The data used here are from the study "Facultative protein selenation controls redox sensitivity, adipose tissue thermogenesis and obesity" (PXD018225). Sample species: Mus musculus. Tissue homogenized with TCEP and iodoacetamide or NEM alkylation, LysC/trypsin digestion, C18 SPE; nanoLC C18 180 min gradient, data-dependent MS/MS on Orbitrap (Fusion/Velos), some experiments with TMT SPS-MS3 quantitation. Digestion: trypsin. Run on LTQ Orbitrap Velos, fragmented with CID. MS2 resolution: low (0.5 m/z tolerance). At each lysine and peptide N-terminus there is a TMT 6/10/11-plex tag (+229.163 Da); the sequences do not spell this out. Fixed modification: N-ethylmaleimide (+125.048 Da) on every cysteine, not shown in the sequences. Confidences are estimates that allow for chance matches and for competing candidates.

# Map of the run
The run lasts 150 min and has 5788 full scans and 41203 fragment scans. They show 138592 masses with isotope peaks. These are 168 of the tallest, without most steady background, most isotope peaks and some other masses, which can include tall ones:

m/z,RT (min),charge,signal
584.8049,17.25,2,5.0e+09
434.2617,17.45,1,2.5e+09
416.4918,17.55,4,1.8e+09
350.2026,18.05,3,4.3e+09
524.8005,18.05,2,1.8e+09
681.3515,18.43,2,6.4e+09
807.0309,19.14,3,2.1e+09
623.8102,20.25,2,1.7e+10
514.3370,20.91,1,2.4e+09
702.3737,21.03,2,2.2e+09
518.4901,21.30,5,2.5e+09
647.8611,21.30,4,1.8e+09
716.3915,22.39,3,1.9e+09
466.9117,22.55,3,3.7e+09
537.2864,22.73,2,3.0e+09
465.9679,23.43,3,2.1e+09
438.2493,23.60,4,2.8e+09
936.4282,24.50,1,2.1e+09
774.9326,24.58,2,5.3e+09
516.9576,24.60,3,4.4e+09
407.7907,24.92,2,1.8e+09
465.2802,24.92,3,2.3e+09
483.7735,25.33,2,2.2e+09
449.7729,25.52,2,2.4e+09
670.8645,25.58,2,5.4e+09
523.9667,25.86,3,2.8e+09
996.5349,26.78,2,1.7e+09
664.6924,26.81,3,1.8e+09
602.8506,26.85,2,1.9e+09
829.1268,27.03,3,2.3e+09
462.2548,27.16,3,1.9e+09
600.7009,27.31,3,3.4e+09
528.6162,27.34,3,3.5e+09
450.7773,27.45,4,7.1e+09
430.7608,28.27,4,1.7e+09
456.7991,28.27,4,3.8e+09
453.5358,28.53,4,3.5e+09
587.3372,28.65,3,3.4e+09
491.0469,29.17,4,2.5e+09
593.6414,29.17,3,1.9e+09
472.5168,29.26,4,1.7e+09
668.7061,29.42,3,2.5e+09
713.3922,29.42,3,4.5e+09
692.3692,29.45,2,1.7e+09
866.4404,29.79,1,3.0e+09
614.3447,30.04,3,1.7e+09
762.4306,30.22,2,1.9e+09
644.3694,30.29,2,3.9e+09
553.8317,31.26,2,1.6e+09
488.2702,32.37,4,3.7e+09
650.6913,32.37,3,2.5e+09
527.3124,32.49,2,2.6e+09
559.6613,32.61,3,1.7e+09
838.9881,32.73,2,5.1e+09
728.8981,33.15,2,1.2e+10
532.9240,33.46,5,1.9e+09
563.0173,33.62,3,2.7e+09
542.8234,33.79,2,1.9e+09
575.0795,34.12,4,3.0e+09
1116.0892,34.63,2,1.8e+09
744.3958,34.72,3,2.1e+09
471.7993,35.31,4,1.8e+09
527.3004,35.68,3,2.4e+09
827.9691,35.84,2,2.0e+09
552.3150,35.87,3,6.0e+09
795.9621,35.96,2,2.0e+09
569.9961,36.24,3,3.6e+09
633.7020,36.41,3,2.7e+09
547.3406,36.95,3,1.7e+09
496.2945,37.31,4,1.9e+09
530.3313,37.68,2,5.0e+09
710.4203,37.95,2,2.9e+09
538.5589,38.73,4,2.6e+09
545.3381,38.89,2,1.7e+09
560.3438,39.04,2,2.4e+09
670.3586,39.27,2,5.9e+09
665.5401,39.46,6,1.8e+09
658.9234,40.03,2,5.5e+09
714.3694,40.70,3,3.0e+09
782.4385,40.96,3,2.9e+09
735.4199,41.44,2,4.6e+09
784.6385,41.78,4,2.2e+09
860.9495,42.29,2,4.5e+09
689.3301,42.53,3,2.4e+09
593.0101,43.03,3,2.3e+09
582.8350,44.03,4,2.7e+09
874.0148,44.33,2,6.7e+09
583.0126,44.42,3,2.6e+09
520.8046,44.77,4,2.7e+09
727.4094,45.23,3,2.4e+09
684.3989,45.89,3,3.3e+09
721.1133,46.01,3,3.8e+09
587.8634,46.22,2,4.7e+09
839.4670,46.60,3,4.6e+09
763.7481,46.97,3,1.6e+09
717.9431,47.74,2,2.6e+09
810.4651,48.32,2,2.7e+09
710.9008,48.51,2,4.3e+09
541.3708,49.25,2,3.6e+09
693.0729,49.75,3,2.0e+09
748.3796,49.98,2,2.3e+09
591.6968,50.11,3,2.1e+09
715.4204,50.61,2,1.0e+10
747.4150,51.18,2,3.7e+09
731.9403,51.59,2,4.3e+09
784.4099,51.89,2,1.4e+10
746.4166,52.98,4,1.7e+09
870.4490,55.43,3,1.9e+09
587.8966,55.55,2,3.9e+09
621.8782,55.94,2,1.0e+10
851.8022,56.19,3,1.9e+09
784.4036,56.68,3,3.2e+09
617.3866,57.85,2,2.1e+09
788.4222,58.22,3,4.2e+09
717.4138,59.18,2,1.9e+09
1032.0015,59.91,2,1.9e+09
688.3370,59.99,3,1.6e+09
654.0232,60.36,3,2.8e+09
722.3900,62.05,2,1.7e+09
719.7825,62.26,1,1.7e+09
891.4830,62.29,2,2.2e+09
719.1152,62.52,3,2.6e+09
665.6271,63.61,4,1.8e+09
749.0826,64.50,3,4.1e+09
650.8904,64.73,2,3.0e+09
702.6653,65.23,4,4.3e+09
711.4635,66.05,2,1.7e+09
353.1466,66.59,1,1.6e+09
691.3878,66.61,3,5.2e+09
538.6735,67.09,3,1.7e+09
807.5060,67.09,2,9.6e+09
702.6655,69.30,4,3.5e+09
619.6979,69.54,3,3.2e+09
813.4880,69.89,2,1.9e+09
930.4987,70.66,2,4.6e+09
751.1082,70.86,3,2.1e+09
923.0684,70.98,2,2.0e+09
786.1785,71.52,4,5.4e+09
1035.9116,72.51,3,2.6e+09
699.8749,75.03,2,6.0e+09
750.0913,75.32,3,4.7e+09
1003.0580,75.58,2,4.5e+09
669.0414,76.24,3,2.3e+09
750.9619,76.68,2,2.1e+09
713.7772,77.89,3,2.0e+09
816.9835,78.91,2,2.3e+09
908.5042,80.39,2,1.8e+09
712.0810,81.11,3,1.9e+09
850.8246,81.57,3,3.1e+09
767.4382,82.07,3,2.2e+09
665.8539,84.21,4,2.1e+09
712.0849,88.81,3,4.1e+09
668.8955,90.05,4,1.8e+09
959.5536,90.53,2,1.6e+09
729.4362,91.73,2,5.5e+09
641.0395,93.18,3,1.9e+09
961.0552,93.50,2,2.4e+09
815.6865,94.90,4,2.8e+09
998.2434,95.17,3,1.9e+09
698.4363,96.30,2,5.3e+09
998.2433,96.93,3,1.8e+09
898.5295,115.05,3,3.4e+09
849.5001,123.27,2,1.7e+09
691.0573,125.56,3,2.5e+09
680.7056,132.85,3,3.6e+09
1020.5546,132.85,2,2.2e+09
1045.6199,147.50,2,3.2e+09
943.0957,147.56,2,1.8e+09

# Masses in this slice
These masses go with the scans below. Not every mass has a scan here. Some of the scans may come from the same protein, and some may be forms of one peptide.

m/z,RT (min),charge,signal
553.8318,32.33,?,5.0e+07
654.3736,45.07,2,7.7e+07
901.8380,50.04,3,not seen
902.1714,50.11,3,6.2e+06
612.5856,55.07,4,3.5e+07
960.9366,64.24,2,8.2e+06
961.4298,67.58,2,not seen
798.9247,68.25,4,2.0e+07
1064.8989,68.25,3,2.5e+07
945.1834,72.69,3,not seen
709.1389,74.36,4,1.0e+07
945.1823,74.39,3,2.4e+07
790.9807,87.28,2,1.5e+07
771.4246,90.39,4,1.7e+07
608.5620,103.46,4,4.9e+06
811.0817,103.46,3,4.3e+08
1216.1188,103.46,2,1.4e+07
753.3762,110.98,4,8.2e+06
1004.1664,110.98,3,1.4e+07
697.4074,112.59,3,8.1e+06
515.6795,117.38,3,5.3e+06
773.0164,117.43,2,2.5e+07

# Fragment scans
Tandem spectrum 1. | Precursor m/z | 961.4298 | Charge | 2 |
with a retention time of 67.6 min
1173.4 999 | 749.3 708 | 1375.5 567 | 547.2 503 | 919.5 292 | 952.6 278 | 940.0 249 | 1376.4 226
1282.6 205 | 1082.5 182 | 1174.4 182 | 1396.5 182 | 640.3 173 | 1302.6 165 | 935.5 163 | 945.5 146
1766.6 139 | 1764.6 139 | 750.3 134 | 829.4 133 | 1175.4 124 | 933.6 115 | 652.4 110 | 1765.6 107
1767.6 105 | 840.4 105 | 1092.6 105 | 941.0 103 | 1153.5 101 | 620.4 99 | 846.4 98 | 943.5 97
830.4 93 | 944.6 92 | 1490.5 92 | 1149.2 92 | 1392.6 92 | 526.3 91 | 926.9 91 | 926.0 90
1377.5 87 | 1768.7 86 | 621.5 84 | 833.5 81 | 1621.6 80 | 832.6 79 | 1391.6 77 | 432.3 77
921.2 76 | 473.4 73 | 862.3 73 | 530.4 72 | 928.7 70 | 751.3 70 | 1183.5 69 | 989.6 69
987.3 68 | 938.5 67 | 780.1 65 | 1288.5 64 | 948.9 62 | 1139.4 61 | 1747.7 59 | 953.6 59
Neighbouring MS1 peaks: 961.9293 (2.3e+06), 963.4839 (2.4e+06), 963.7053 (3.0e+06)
Ranking:
1) AMDSDWFAQ[Deamidated]NYMGR, probability 0.98
Source protein: Trifunctional enzyme subunit beta, mitochondrial (Hadhb, Q99JY0)
Fragment matches: 432.3 b2 | 526.3 y4 | 547.2 b3 | 640.3 y5 | 749.3 b5 | 750.3 b5 iso1 | 840.4 y7 | 935.5 b6 | 952.6 precursor-H2O^2 | 987.3 y8 | 1082.5 b7 | 1153.5 b8 | 1173.4 y9 | 1174.4 y9 iso1 | 1282.6 b9 | 1288.5 y10 | 1375.5 y11 | 1376.4 y11 iso1 | 1396.5 b10 | 1490.5 y12 | 1621.6 y13 | 1747.7 b13

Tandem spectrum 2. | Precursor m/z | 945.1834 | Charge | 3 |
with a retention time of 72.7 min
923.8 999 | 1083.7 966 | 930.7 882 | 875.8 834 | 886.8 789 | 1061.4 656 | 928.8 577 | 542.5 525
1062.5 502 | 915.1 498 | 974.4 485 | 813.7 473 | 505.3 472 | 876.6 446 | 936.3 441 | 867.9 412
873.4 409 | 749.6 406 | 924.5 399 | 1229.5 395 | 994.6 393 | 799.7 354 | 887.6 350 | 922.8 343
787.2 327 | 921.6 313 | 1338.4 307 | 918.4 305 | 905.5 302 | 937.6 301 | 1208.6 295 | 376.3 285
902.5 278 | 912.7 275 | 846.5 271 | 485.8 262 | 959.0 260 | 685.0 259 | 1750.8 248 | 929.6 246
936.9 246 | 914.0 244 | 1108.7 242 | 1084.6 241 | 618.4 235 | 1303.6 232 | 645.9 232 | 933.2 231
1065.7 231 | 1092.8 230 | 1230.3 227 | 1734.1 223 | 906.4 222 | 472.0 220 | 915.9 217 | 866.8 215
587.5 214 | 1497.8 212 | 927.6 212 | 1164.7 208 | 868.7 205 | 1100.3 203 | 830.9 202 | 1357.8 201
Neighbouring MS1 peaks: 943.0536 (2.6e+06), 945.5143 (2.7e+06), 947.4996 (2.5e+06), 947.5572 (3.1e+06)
Ranking:
1) KPQASLPGMEQFSGACLEK, probability 0.99
Source protein: Actin cross-linking family 7 (Macf1, B1ARU4)
Fragment matches: 376.3 y1 | 485.8 b5^2 | 505.3 y2 | 542.5 b6^2 | 587.5 b1 | 618.4 y3 | 685.0 b9^2 | 749.6 b10^2 | 813.7 b11^2 | 846.5 y4 | 875.8 y13^2 | 886.8 b12^2 | 921.6 b13-H2O^2 | 930.7 b13^2 | 959.0 b14^2 | 974.4 y6 | 994.6 b15^2 | 1061.4 y7 | 1062.5 y7 iso1 | 1065.7 b6-H2O | 1083.7 b6 | 1084.6 b6 iso1 | 1108.7 b16^2 | 1208.6 y8 | 1229.5 b18^2 | 1497.8 b10 | 1750.8 y13

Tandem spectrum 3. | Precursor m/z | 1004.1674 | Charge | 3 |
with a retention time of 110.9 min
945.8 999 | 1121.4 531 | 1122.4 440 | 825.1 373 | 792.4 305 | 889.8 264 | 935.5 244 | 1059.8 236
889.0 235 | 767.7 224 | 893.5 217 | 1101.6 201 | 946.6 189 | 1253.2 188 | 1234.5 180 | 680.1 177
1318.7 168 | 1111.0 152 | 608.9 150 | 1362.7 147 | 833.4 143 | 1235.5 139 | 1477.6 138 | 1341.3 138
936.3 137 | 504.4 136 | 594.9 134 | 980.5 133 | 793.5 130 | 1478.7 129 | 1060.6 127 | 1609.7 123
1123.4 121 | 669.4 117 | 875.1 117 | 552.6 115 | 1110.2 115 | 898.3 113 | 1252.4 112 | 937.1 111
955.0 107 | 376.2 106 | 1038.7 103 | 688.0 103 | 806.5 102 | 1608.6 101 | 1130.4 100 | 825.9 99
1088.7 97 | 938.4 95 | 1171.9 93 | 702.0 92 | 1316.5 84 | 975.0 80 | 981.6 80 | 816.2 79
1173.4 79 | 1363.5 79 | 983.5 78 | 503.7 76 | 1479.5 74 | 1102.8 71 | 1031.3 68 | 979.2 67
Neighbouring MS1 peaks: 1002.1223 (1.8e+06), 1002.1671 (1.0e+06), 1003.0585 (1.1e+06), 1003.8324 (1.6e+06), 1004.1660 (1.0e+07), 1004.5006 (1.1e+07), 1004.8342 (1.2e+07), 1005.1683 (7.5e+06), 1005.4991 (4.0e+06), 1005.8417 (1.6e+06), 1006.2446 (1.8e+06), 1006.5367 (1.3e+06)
Ranking:
1) TPLQHEAPLWMDQLCTGCMK, probability 0.99
Source protein: 5'-nucleotidase domain containing 2 (Nt5dc2, A0A2I3BR81)
Fragment matches: 376.2 y1 | 503.7 b7^2 | 552.6 b8^2 | 608.9 b9^2 | 669.4 b4 | 702.0 b10^2 | 767.7 b11^2 | 792.4 y4 | 793.5 y4 iso1 | 806.5 b5 | 825.1 b12^2 | 889.0 b13^2 or y11-H2O^2 | 893.5 y5 | 898.3 y11^2 | 935.5 b6 | 936.3 b6 iso1 | 945.8 b14^2 | 1038.7 y14^2 | 1059.8 b15^2 | 1110.2 b16^2 | 1121.4 y6 | 1122.4 y6 iso1 | 1171.9 y16^2 | 1234.5 y7 | 1362.7 y8 | 1363.5 y8 iso1 | 1477.6 y9 | 1478.7 y9 iso1 | 1608.6 y10 | 1609.7 y10 iso1

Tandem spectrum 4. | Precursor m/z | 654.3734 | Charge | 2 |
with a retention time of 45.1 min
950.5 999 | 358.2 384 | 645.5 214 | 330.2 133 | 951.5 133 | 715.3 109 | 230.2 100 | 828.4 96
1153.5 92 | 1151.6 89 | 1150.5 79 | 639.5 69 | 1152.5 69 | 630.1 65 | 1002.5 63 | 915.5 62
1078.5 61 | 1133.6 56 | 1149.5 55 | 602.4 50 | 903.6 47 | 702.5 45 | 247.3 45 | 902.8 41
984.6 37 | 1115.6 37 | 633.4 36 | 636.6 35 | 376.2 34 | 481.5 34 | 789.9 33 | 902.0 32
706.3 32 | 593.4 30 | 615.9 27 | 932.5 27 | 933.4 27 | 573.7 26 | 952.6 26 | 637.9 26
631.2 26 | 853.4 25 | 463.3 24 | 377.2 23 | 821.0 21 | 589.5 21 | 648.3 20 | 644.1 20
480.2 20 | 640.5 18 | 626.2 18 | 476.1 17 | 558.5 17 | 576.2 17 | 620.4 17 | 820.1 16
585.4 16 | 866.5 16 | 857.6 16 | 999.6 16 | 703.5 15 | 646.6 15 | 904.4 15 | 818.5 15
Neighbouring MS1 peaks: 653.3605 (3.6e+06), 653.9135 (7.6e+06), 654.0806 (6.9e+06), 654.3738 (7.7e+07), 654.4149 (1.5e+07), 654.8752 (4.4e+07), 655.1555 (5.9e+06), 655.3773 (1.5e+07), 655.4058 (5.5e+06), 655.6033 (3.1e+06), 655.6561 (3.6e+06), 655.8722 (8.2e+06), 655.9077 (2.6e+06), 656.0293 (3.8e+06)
Ranking:
1) QPFILSSMR, probability 0.99
Source protein: Maestro heat-like repeat-containing protein family member 1 (Mroh1, E0CZ22)
Fragment matches: 330.2 a1 | 358.2 b1 | 480.2 y4 | 593.4 y5 | 602.4 b3 | 645.5 precursor-H2O^2 | 706.3 y6 | 715.3 b4 | 828.4 b5 | 853.4 y7 | 915.5 b6 | 932.5 y8-H2O | 933.4 y8-NH3 | 950.5 y8 | 951.5 y8 iso1 | 984.6 b7-H2O | 1002.5 b7 | 1115.6 b8-H2O | 1133.6 b8

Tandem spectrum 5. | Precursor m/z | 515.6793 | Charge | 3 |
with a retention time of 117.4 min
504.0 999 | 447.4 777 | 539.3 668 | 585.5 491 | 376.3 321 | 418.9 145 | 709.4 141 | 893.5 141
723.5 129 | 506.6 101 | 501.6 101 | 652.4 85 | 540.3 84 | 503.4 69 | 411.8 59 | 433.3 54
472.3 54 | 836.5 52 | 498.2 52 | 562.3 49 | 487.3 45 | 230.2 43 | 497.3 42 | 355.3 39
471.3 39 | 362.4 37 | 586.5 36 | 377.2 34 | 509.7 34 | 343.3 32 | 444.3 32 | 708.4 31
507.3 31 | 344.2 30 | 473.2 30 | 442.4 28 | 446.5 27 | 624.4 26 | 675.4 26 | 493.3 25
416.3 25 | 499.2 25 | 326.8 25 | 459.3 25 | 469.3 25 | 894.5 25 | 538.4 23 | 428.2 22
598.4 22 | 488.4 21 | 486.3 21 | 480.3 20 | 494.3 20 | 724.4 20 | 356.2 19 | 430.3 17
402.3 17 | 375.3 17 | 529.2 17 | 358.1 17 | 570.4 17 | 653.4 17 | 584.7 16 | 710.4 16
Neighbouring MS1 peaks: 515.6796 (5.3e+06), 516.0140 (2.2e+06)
Ranking:
1) LLPAVLGLYK, probability 0.99
Source protein: Maestro heat-like repeat-containing protein family member 1 (Mroh1, E0CZ22)
Fragment matches: 343.3 b1 | 376.3 y1 | 377.2 y1 iso1 | 411.8 y5^2 | 418.9 b6^2 | 447.4 b7^2 | 504.0 b8^2 | 539.3 y2 | 540.3 y2 iso1 | 585.5 b9^2 | 624.4 b4 | 652.4 y3 | 653.4 y3 iso1 | 709.4 y4 | 710.4 y4 iso1 | 723.5 b5 | 724.4 b5 iso1 | 836.5 b6 | 893.5 b7 | 894.5 b7 iso1

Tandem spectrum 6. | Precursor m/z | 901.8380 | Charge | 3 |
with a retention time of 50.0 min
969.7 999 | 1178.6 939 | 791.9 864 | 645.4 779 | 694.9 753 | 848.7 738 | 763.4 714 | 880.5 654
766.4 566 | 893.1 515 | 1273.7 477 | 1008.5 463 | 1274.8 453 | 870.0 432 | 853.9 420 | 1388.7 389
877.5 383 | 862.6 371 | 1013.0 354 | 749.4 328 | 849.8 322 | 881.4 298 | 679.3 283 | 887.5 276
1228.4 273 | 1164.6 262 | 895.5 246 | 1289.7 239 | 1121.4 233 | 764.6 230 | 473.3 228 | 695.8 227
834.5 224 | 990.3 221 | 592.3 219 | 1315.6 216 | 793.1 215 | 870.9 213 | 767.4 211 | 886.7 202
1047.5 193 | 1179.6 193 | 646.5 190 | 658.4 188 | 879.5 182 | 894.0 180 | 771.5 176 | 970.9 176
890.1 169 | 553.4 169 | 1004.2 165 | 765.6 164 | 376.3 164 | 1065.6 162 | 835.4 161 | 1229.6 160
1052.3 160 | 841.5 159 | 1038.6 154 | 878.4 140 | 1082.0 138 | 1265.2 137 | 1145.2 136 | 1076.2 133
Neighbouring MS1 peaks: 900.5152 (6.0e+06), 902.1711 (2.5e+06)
Ranking:
1) MEKEELAVHGLLESSSEK, probability 0.99
Source protein: Transforming acidic coiled-coil-containing protein 1 (Tacc1, Q6Y685)
Fragment matches: 376.3 y1 | 553.4 b5^2 | 592.3 y3 | 645.4 b7^2 | 658.4 y10^2 | 679.3 y4 | 694.9 b8^2 | 763.4 b9^2 | 766.4 y5 | 767.4 y5 iso1 | 791.9 b10^2 | 848.7 b11^2 | 895.5 y6 | 969.7 b13^2 | 1004.2 b14-H2O^2 | 1008.5 y7 | 1013.0 b14^2 | 1047.5 b15-H2O^2 | 1164.6 b17^2 | 1178.6 y9 | 1179.6 y9 iso1 | 1289.7 b7 | 1315.6 y10 | 1388.7 b8

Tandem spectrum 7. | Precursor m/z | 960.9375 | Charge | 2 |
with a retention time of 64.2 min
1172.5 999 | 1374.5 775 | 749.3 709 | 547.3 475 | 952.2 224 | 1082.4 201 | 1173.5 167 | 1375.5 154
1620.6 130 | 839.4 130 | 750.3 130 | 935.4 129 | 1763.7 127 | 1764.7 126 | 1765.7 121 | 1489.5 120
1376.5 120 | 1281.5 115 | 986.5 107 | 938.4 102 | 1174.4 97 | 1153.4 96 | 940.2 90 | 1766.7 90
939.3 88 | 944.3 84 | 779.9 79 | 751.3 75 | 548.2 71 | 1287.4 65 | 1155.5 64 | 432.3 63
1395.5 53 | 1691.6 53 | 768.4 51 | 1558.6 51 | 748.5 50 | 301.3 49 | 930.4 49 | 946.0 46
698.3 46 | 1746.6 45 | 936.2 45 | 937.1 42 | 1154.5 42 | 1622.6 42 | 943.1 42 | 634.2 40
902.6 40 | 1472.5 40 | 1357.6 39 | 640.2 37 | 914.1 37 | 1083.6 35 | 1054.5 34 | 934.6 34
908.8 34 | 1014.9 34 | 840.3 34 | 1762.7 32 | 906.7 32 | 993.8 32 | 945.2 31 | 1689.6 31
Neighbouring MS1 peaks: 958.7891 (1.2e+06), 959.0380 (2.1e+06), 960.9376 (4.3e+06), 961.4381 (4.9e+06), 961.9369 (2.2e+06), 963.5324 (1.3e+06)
Relative to scan 1, the neutral mass is about 0.98 Da lighter. Recurring here: that scan's b2, b3, b5, b6, b7, b8 and y5.
Ranking:
1) AMDSDWFAQNYMGR, probability 0.99
Source protein: Trifunctional enzyme subunit beta, mitochondrial (Hadhb, Q99JY0)
Fragment matches: 301.3 b1 | 432.3 b2 | 547.3 b3 | 548.2 b3 iso1 | 634.2 b4 | 640.2 y5 | 749.3 b5 | 768.4 y6 | 839.4 y7 | 840.3 y7 iso1 | 935.4 b6 | 936.2 b6 iso1 | 952.2 precursor-H2O^2 | 986.5 y8 | 1054.5 a7 | 1082.4 b7 | 1153.4 b8 | 1155.5 y9-NH3 | 1172.5 y9 | 1173.5 y9 iso1 | 1281.5 b9 | 1287.4 y10 | 1357.6 y11-NH3 | 1374.5 y11 | 1375.5 y11 iso1 | 1395.5 b10 | 1472.5 y12-NH3 | 1489.5 y12 | 1558.6 b11 | 1620.6 y13 | 1689.6 b12 | 1746.6 b13

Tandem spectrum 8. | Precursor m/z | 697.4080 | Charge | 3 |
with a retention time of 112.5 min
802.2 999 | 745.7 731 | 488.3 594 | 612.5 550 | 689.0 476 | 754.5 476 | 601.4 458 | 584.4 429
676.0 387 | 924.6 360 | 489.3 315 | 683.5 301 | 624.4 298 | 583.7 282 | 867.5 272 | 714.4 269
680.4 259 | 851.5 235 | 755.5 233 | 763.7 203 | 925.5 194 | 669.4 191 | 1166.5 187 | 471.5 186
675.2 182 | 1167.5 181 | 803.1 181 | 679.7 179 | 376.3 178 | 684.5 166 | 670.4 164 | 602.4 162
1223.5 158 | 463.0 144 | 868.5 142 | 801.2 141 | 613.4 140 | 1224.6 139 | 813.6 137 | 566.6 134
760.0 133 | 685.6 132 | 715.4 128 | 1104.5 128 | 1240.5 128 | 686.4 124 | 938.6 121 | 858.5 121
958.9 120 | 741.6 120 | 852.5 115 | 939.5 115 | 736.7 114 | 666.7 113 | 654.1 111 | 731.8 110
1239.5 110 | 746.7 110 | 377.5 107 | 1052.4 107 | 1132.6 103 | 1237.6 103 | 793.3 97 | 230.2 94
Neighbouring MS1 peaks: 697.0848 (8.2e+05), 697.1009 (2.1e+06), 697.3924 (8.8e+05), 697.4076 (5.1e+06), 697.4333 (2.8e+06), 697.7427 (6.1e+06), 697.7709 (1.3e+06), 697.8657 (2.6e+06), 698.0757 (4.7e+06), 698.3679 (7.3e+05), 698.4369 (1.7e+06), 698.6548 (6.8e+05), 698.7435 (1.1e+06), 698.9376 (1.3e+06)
Ranking:
1) LAVVAALGPMSHLLPSER, probability 0.99
Source protein: Maestro heat-like repeat-containing protein family member 1 (Mroh1, E0CZ22)
Fragment matches: 488.3 y4 | 583.7 y10^2 or y17^3 | 601.4 y5 | 602.4 y5 iso1 | 612.5 y11^2 or b4 | 683.5 b5 | 684.5 b5 iso1 | 689.0 b12^2 | 714.4 y6 | 715.4 y6 iso1 | 745.7 b13^2 | 754.5 b6 | 755.5 b6 iso1 | 802.2 b14^2 | 851.5 y7 | 852.5 y7 iso1 | 867.5 b7 | 868.5 b7 iso1 | 924.6 b8 | 925.5 b8 iso1 | 938.6 y8 | 958.9 b17^2 | 1166.5 y10 | 1223.5 y11 | 1224.6 y11 iso1

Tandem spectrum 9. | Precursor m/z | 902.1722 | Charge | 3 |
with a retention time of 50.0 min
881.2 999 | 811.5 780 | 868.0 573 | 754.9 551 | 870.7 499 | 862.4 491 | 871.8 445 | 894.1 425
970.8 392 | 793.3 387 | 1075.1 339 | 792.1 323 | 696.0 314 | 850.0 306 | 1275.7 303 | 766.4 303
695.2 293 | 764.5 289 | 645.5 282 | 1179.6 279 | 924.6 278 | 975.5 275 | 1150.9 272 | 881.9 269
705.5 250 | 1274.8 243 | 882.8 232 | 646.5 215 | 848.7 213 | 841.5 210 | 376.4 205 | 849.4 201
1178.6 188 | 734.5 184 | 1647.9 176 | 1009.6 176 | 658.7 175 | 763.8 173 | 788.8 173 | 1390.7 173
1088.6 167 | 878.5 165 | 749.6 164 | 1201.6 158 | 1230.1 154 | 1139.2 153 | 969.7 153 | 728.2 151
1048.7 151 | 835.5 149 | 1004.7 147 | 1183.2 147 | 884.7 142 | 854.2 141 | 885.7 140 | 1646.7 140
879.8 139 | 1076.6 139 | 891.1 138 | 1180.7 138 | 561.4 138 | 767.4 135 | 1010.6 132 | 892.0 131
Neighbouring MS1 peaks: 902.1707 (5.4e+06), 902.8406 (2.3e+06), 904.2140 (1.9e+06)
Ranking:
1) MEKEELAVHGLLESSSEK isolated at M+1, probability 0.55
Source protein: Transforming acidic coiled-coil-containing protein 1 (Tacc1, Q6Y685), if the peptide is right
Fragment matches: 376.4 y1 | 561.4 y8^2 | 645.5 b7^2 | 658.7 y10^2 | 695.2 b8^2 | 763.8 b9^2 | 766.4 y5 | 767.4 y5 iso1 | 792.1 b10^2 | 848.7 b11^2 | 878.5 y6-NH3 | 969.7 b13^2 | 1088.6 b5-NH3 | 1178.6 y9 | 1201.6 b6-NH3

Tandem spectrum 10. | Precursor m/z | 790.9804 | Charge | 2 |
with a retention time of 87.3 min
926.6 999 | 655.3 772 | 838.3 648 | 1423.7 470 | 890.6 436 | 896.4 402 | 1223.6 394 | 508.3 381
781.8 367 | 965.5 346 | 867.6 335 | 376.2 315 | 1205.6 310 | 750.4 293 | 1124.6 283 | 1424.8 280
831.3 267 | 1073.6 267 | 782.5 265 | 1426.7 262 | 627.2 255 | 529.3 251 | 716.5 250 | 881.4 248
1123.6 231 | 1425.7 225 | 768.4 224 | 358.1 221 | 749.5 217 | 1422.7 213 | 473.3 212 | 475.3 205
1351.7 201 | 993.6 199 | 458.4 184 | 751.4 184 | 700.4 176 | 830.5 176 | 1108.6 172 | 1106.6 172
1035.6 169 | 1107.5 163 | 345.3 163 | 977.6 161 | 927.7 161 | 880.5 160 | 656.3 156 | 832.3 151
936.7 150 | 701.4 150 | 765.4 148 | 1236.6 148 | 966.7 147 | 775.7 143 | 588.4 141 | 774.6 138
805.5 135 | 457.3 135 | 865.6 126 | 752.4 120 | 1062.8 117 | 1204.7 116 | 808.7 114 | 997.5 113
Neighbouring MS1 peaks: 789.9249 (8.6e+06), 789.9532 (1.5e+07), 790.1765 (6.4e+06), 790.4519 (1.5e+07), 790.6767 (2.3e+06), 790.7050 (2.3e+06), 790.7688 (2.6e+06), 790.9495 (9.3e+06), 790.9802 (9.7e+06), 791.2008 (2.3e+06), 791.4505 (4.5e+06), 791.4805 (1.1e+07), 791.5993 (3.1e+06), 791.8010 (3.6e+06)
Ranking:
1) DYFPIQLVK, probability 0.99
Source protein: Diacylglycerol O-acyltransferase 2 (Dgat2, Q9DCV3)
Fragment matches: 345.3 b1 | 376.2 y1 | 457.3 y2-H2O | 475.3 y2 | 508.3 b2 | 588.4 y3 | 627.2 a3 | 655.3 b3 | 656.3 b3 iso1 | 716.5 y4 | 781.8 precursor-H2O^2 | 926.6 y6 | 927.7 y6 iso1 | 993.6 b6 | 1073.6 y7 | 1106.6 b7 | 1205.6 b8 | 1236.6 y8

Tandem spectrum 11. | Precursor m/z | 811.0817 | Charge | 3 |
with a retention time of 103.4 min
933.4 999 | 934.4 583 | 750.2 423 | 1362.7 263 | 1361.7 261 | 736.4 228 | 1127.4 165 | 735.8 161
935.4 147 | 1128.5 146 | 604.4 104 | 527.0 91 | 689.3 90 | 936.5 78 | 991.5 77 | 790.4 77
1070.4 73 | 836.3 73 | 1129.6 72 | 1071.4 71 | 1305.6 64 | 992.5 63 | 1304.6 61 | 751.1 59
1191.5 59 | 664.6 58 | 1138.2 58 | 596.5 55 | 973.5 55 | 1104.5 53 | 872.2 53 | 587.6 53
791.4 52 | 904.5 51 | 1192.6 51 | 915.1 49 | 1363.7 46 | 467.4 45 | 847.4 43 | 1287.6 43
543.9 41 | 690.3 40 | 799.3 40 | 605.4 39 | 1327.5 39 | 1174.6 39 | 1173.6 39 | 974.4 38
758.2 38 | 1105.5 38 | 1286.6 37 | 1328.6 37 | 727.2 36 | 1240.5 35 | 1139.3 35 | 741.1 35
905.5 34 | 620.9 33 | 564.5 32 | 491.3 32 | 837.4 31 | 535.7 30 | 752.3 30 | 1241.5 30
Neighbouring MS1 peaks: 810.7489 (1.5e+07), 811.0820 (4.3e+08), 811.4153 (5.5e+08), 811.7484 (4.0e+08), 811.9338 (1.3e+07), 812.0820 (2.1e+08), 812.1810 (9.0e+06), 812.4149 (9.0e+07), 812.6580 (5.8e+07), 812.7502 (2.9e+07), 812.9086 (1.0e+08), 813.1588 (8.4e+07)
Ranking:
1) FNIWGGSLSLGHPFGATGCR, probability 0.99
Source protein: Trifunctional enzyme subunit beta, mitochondrial (Hadhb, Q99JY0)
Fragment matches: 491.3 b2 | 604.4 b3 | 605.4 b3 iso1 | 620.9 y11^2 | 689.3 y6 | 690.3 y6 iso1 | 750.2 b12^2 | 790.4 b4 | 836.3 y7 | 837.4 y7 iso1 | 847.4 b5 | 904.5 b6 | 905.5 b6 iso1 | 933.4 y8 | 934.4 y8 iso1 | 973.5 b7-H2O | 991.5 b7 | 1070.4 y9 | 1104.5 b8 | 1105.5 b8 iso1 | 1127.4 y10 | 1128.5 y10 iso1 | 1174.6 b9-NH3 | 1191.5 b9 | 1192.6 b9 iso1 | 1240.5 y11 | 1241.5 y11 iso1 | 1286.6 b10-H2O | 1304.6 b10 | 1327.5 y12 | 1328.6 y12 iso1 | 1361.7 b11 | 1362.7 b11 iso1

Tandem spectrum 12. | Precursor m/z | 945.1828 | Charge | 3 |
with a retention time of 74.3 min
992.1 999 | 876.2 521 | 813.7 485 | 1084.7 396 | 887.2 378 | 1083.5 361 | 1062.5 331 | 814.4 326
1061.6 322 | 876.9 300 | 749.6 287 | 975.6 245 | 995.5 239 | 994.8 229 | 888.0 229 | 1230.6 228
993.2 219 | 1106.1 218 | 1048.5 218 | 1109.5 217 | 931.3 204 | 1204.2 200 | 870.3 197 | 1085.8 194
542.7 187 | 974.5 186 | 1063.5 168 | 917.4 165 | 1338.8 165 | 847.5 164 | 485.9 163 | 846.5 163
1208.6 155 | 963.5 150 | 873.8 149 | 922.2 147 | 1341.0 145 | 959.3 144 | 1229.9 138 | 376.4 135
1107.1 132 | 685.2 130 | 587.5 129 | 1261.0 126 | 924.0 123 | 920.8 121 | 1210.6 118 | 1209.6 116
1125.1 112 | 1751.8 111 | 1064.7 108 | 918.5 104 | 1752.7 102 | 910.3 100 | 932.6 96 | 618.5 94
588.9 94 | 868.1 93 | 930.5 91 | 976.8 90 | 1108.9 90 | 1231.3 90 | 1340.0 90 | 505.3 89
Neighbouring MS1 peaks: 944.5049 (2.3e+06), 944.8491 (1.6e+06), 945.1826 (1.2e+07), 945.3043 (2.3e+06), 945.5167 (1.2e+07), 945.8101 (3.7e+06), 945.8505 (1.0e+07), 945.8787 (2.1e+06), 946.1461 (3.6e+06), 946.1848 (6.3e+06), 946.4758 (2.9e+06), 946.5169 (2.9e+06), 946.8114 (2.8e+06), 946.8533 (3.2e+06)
Same precursor as scan 2, but 2 min later. Recurring here: that scan's y1, y2, y3, y4, y6, y7, y8 and y13^2.
Ranking:
1) KPQASLPGMEQFSGACLEK, probability 0.99
Source protein: Actin cross-linking family 7 (Macf1, B1ARU4)
Fragment matches: 376.4 y1 | 485.9 b5^2 | 505.3 y2 | 542.7 b6^2 | 587.5 b1 | 618.5 y3 | 685.2 b9^2 | 749.6 b10^2 | 813.7 b11^2 | 846.5 y4 | 876.2 y13^2 | 887.2 b12^2 | 917.4 y5 | 918.5 y5 iso1 | 930.5 b13^2 | 959.3 b14^2 | 974.5 y6 | 994.8 b15^2 | 1061.6 y7 | 1083.5 b6 | 1108.9 b16^2 | 1208.6 y8 | 1209.6 y8 iso1 | 1229.9 b18^2

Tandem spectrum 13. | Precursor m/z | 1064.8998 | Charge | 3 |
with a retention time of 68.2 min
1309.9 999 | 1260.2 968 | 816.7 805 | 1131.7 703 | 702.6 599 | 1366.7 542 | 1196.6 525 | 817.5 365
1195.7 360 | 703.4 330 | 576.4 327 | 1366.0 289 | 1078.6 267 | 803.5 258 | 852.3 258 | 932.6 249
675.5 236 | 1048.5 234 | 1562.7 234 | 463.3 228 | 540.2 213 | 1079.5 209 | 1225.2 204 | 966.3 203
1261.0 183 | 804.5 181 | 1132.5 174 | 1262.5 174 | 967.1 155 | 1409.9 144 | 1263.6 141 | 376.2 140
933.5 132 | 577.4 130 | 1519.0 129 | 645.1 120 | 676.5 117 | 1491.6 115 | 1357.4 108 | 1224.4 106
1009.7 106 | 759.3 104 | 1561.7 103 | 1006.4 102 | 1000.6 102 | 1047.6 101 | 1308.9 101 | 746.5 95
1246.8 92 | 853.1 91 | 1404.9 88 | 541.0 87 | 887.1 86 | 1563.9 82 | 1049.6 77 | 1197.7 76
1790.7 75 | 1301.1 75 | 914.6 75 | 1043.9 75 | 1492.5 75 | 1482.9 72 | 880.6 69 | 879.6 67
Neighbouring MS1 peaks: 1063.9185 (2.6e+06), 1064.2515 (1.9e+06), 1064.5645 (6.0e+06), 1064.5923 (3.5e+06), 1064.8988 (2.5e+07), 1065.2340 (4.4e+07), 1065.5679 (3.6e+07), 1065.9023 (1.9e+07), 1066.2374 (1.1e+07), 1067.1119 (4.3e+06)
Ranking:
1) KYEAQPLDLDACSQDEGAVISK, probability 0.99
Source protein: Transforming acidic coiled-coil-containing protein 1 (Tacc1, Q6Y685)
Fragment matches: 376.2 y1 | 463.3 y2 | 576.4 y3 | 577.4 y3 iso1 | 645.1 b7^2 | 675.5 y4 | 676.5 y4 iso1 | 702.6 b8^2 | 746.5 y5 | 803.5 y6 | 816.7 b10^2 | 852.3 b11^2 | 879.6 b3 | 914.6 y7-H2O | 932.6 y7 | 966.3 b12^2 | 1000.6 b13-H2O^2 or y16-H2O^2 | 1009.7 y16^2 or b13^2 | 1047.6 y8 | 1078.6 b5 | 1079.5 b5 iso1 | 1195.7 b16^2 | 1224.4 b17^2 | 1262.5 y10 | 1263.6 y10 iso1 | 1301.1 b19-NH3^2 | 1308.9 b19^2 | 1366.0 b20^2 | 1561.7 y12

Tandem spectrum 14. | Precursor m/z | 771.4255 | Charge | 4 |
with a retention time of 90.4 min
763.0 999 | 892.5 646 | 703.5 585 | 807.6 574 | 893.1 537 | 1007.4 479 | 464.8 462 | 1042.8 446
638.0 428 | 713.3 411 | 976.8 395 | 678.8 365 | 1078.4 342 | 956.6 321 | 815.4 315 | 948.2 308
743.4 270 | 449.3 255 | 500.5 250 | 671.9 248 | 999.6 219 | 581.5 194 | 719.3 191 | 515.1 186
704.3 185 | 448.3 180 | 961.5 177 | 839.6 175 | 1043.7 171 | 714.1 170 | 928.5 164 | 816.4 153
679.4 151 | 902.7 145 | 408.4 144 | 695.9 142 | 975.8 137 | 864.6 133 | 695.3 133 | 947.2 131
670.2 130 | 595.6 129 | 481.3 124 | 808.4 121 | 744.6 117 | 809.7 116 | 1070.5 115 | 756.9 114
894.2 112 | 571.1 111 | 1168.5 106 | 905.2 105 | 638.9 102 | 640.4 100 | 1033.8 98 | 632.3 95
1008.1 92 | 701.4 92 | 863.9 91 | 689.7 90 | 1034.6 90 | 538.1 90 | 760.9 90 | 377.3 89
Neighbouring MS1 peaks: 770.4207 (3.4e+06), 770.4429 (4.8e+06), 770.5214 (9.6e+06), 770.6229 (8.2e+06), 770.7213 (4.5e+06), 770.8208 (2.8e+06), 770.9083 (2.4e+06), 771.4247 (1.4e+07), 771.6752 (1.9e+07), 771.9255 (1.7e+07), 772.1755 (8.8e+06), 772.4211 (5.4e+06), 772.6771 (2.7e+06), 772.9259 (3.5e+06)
Ranking:
1) DLNENLAATQGLAHMIAECKK, probability 0.99
Source protein: Rho GTPase-activating protein 7 (Dlc1, Q9R0Z9)
Fragment matches: 581.5 y5^2 | 595.6 y11^3 | 638.0 y6^2 or y12^3 | 671.9 y13^3 | 678.8 b11^2 | 701.4 b4 | 703.5 y7^2 | 719.3 y15^3 | 807.6 y9^2 | 815.4 b5 | 816.4 b5 iso1 | 839.6 b14^2 | 863.9 y10^2 | 892.5 y11^2 | 905.2 b15^2 | 928.5 b6 | 956.6 y12^2 | 961.5 y3 or b16^2 | 999.6 b7 | 1007.4 y13^2 | 1042.8 y14^2 | 1070.5 b8 | 1078.4 y15^2

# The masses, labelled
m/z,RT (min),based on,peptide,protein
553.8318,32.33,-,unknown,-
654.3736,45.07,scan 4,QPFILSSMR,Mroh1
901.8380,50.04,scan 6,MEKEELAVHGLLESSSEK,Tacc1
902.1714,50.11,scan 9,MEKEELAVHGLLESSSEK isolated at M+1 (uncertain),"Tacc1, if the peptide is right"
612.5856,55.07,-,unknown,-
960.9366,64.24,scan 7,AMDSDWFAQNYMGR,Hadhb
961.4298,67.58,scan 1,AMDSDWFAQ[Deamidated]NYMGR,Hadhb
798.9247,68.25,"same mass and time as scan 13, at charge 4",KYEAQPLDLDACSQDEGAVISK,Tacc1
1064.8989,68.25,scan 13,KYEAQPLDLDACSQDEGAVISK,Tacc1
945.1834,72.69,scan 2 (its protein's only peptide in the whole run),KPQASLPGMEQFSGACLEK,Macf1 (rests on one peptide)
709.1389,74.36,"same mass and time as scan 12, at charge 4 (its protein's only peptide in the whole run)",KPQASLPGMEQFSGACLEK,Macf1 (rests on one peptide)
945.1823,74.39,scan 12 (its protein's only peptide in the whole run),KPQASLPGMEQFSGACLEK,Macf1 (rests on one peptide)
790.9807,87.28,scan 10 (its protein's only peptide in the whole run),DYFPIQLVK,Dgat2 (rests on one peptide)
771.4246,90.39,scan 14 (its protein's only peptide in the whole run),DLNENLAATQGLAHMIAECKK,Dlc1 (rests on one peptide)
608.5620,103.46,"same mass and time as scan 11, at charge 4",FNIWGGSLSLGHPFGATGCR,Hadhb
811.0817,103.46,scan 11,FNIWGGSLSLGHPFGATGCR,Hadhb
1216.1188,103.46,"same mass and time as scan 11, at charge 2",FNIWGGSLSLGHPFGATGCR,Hadhb
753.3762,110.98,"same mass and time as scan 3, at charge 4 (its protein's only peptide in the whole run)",TPLQHEAPLWMDQLCTGCMK,Nt5dc2 (rests on one peptide)
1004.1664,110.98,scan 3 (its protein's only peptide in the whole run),TPLQHEAPLWMDQLCTGCMK,Nt5dc2 (rests on one peptide)
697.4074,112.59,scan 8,LAVVAALGPMSHLLPSER,Mroh1
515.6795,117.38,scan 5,LLPAVLGLYK,Mroh1
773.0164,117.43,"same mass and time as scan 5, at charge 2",LLPAVLGLYK,Mroh1

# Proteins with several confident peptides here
- Scans 1, 7 and 11: 2 peptides of Trifunctional enzyme subunit beta, mitochondrial (Hadhb, Q99JY0). These scans cover residues 393-406 and 418-437 of its 475 residues.
- Scans 4, 5 and 8: 3 peptides of Maestro heat-like repeat-containing protein family member 1 (Mroh1, E0CZ22). These scans cover residues 241-258, 266-275 and 388-396 of its 1640 residues.
- Scans 6 and 13: 2 peptides of Transforming acidic coiled-coil-containing protein 1 (Tacc1, Q6Y685). These scans cover residues 468-489 and 532-549 of its 774 residues. Scan 9 may belong here too.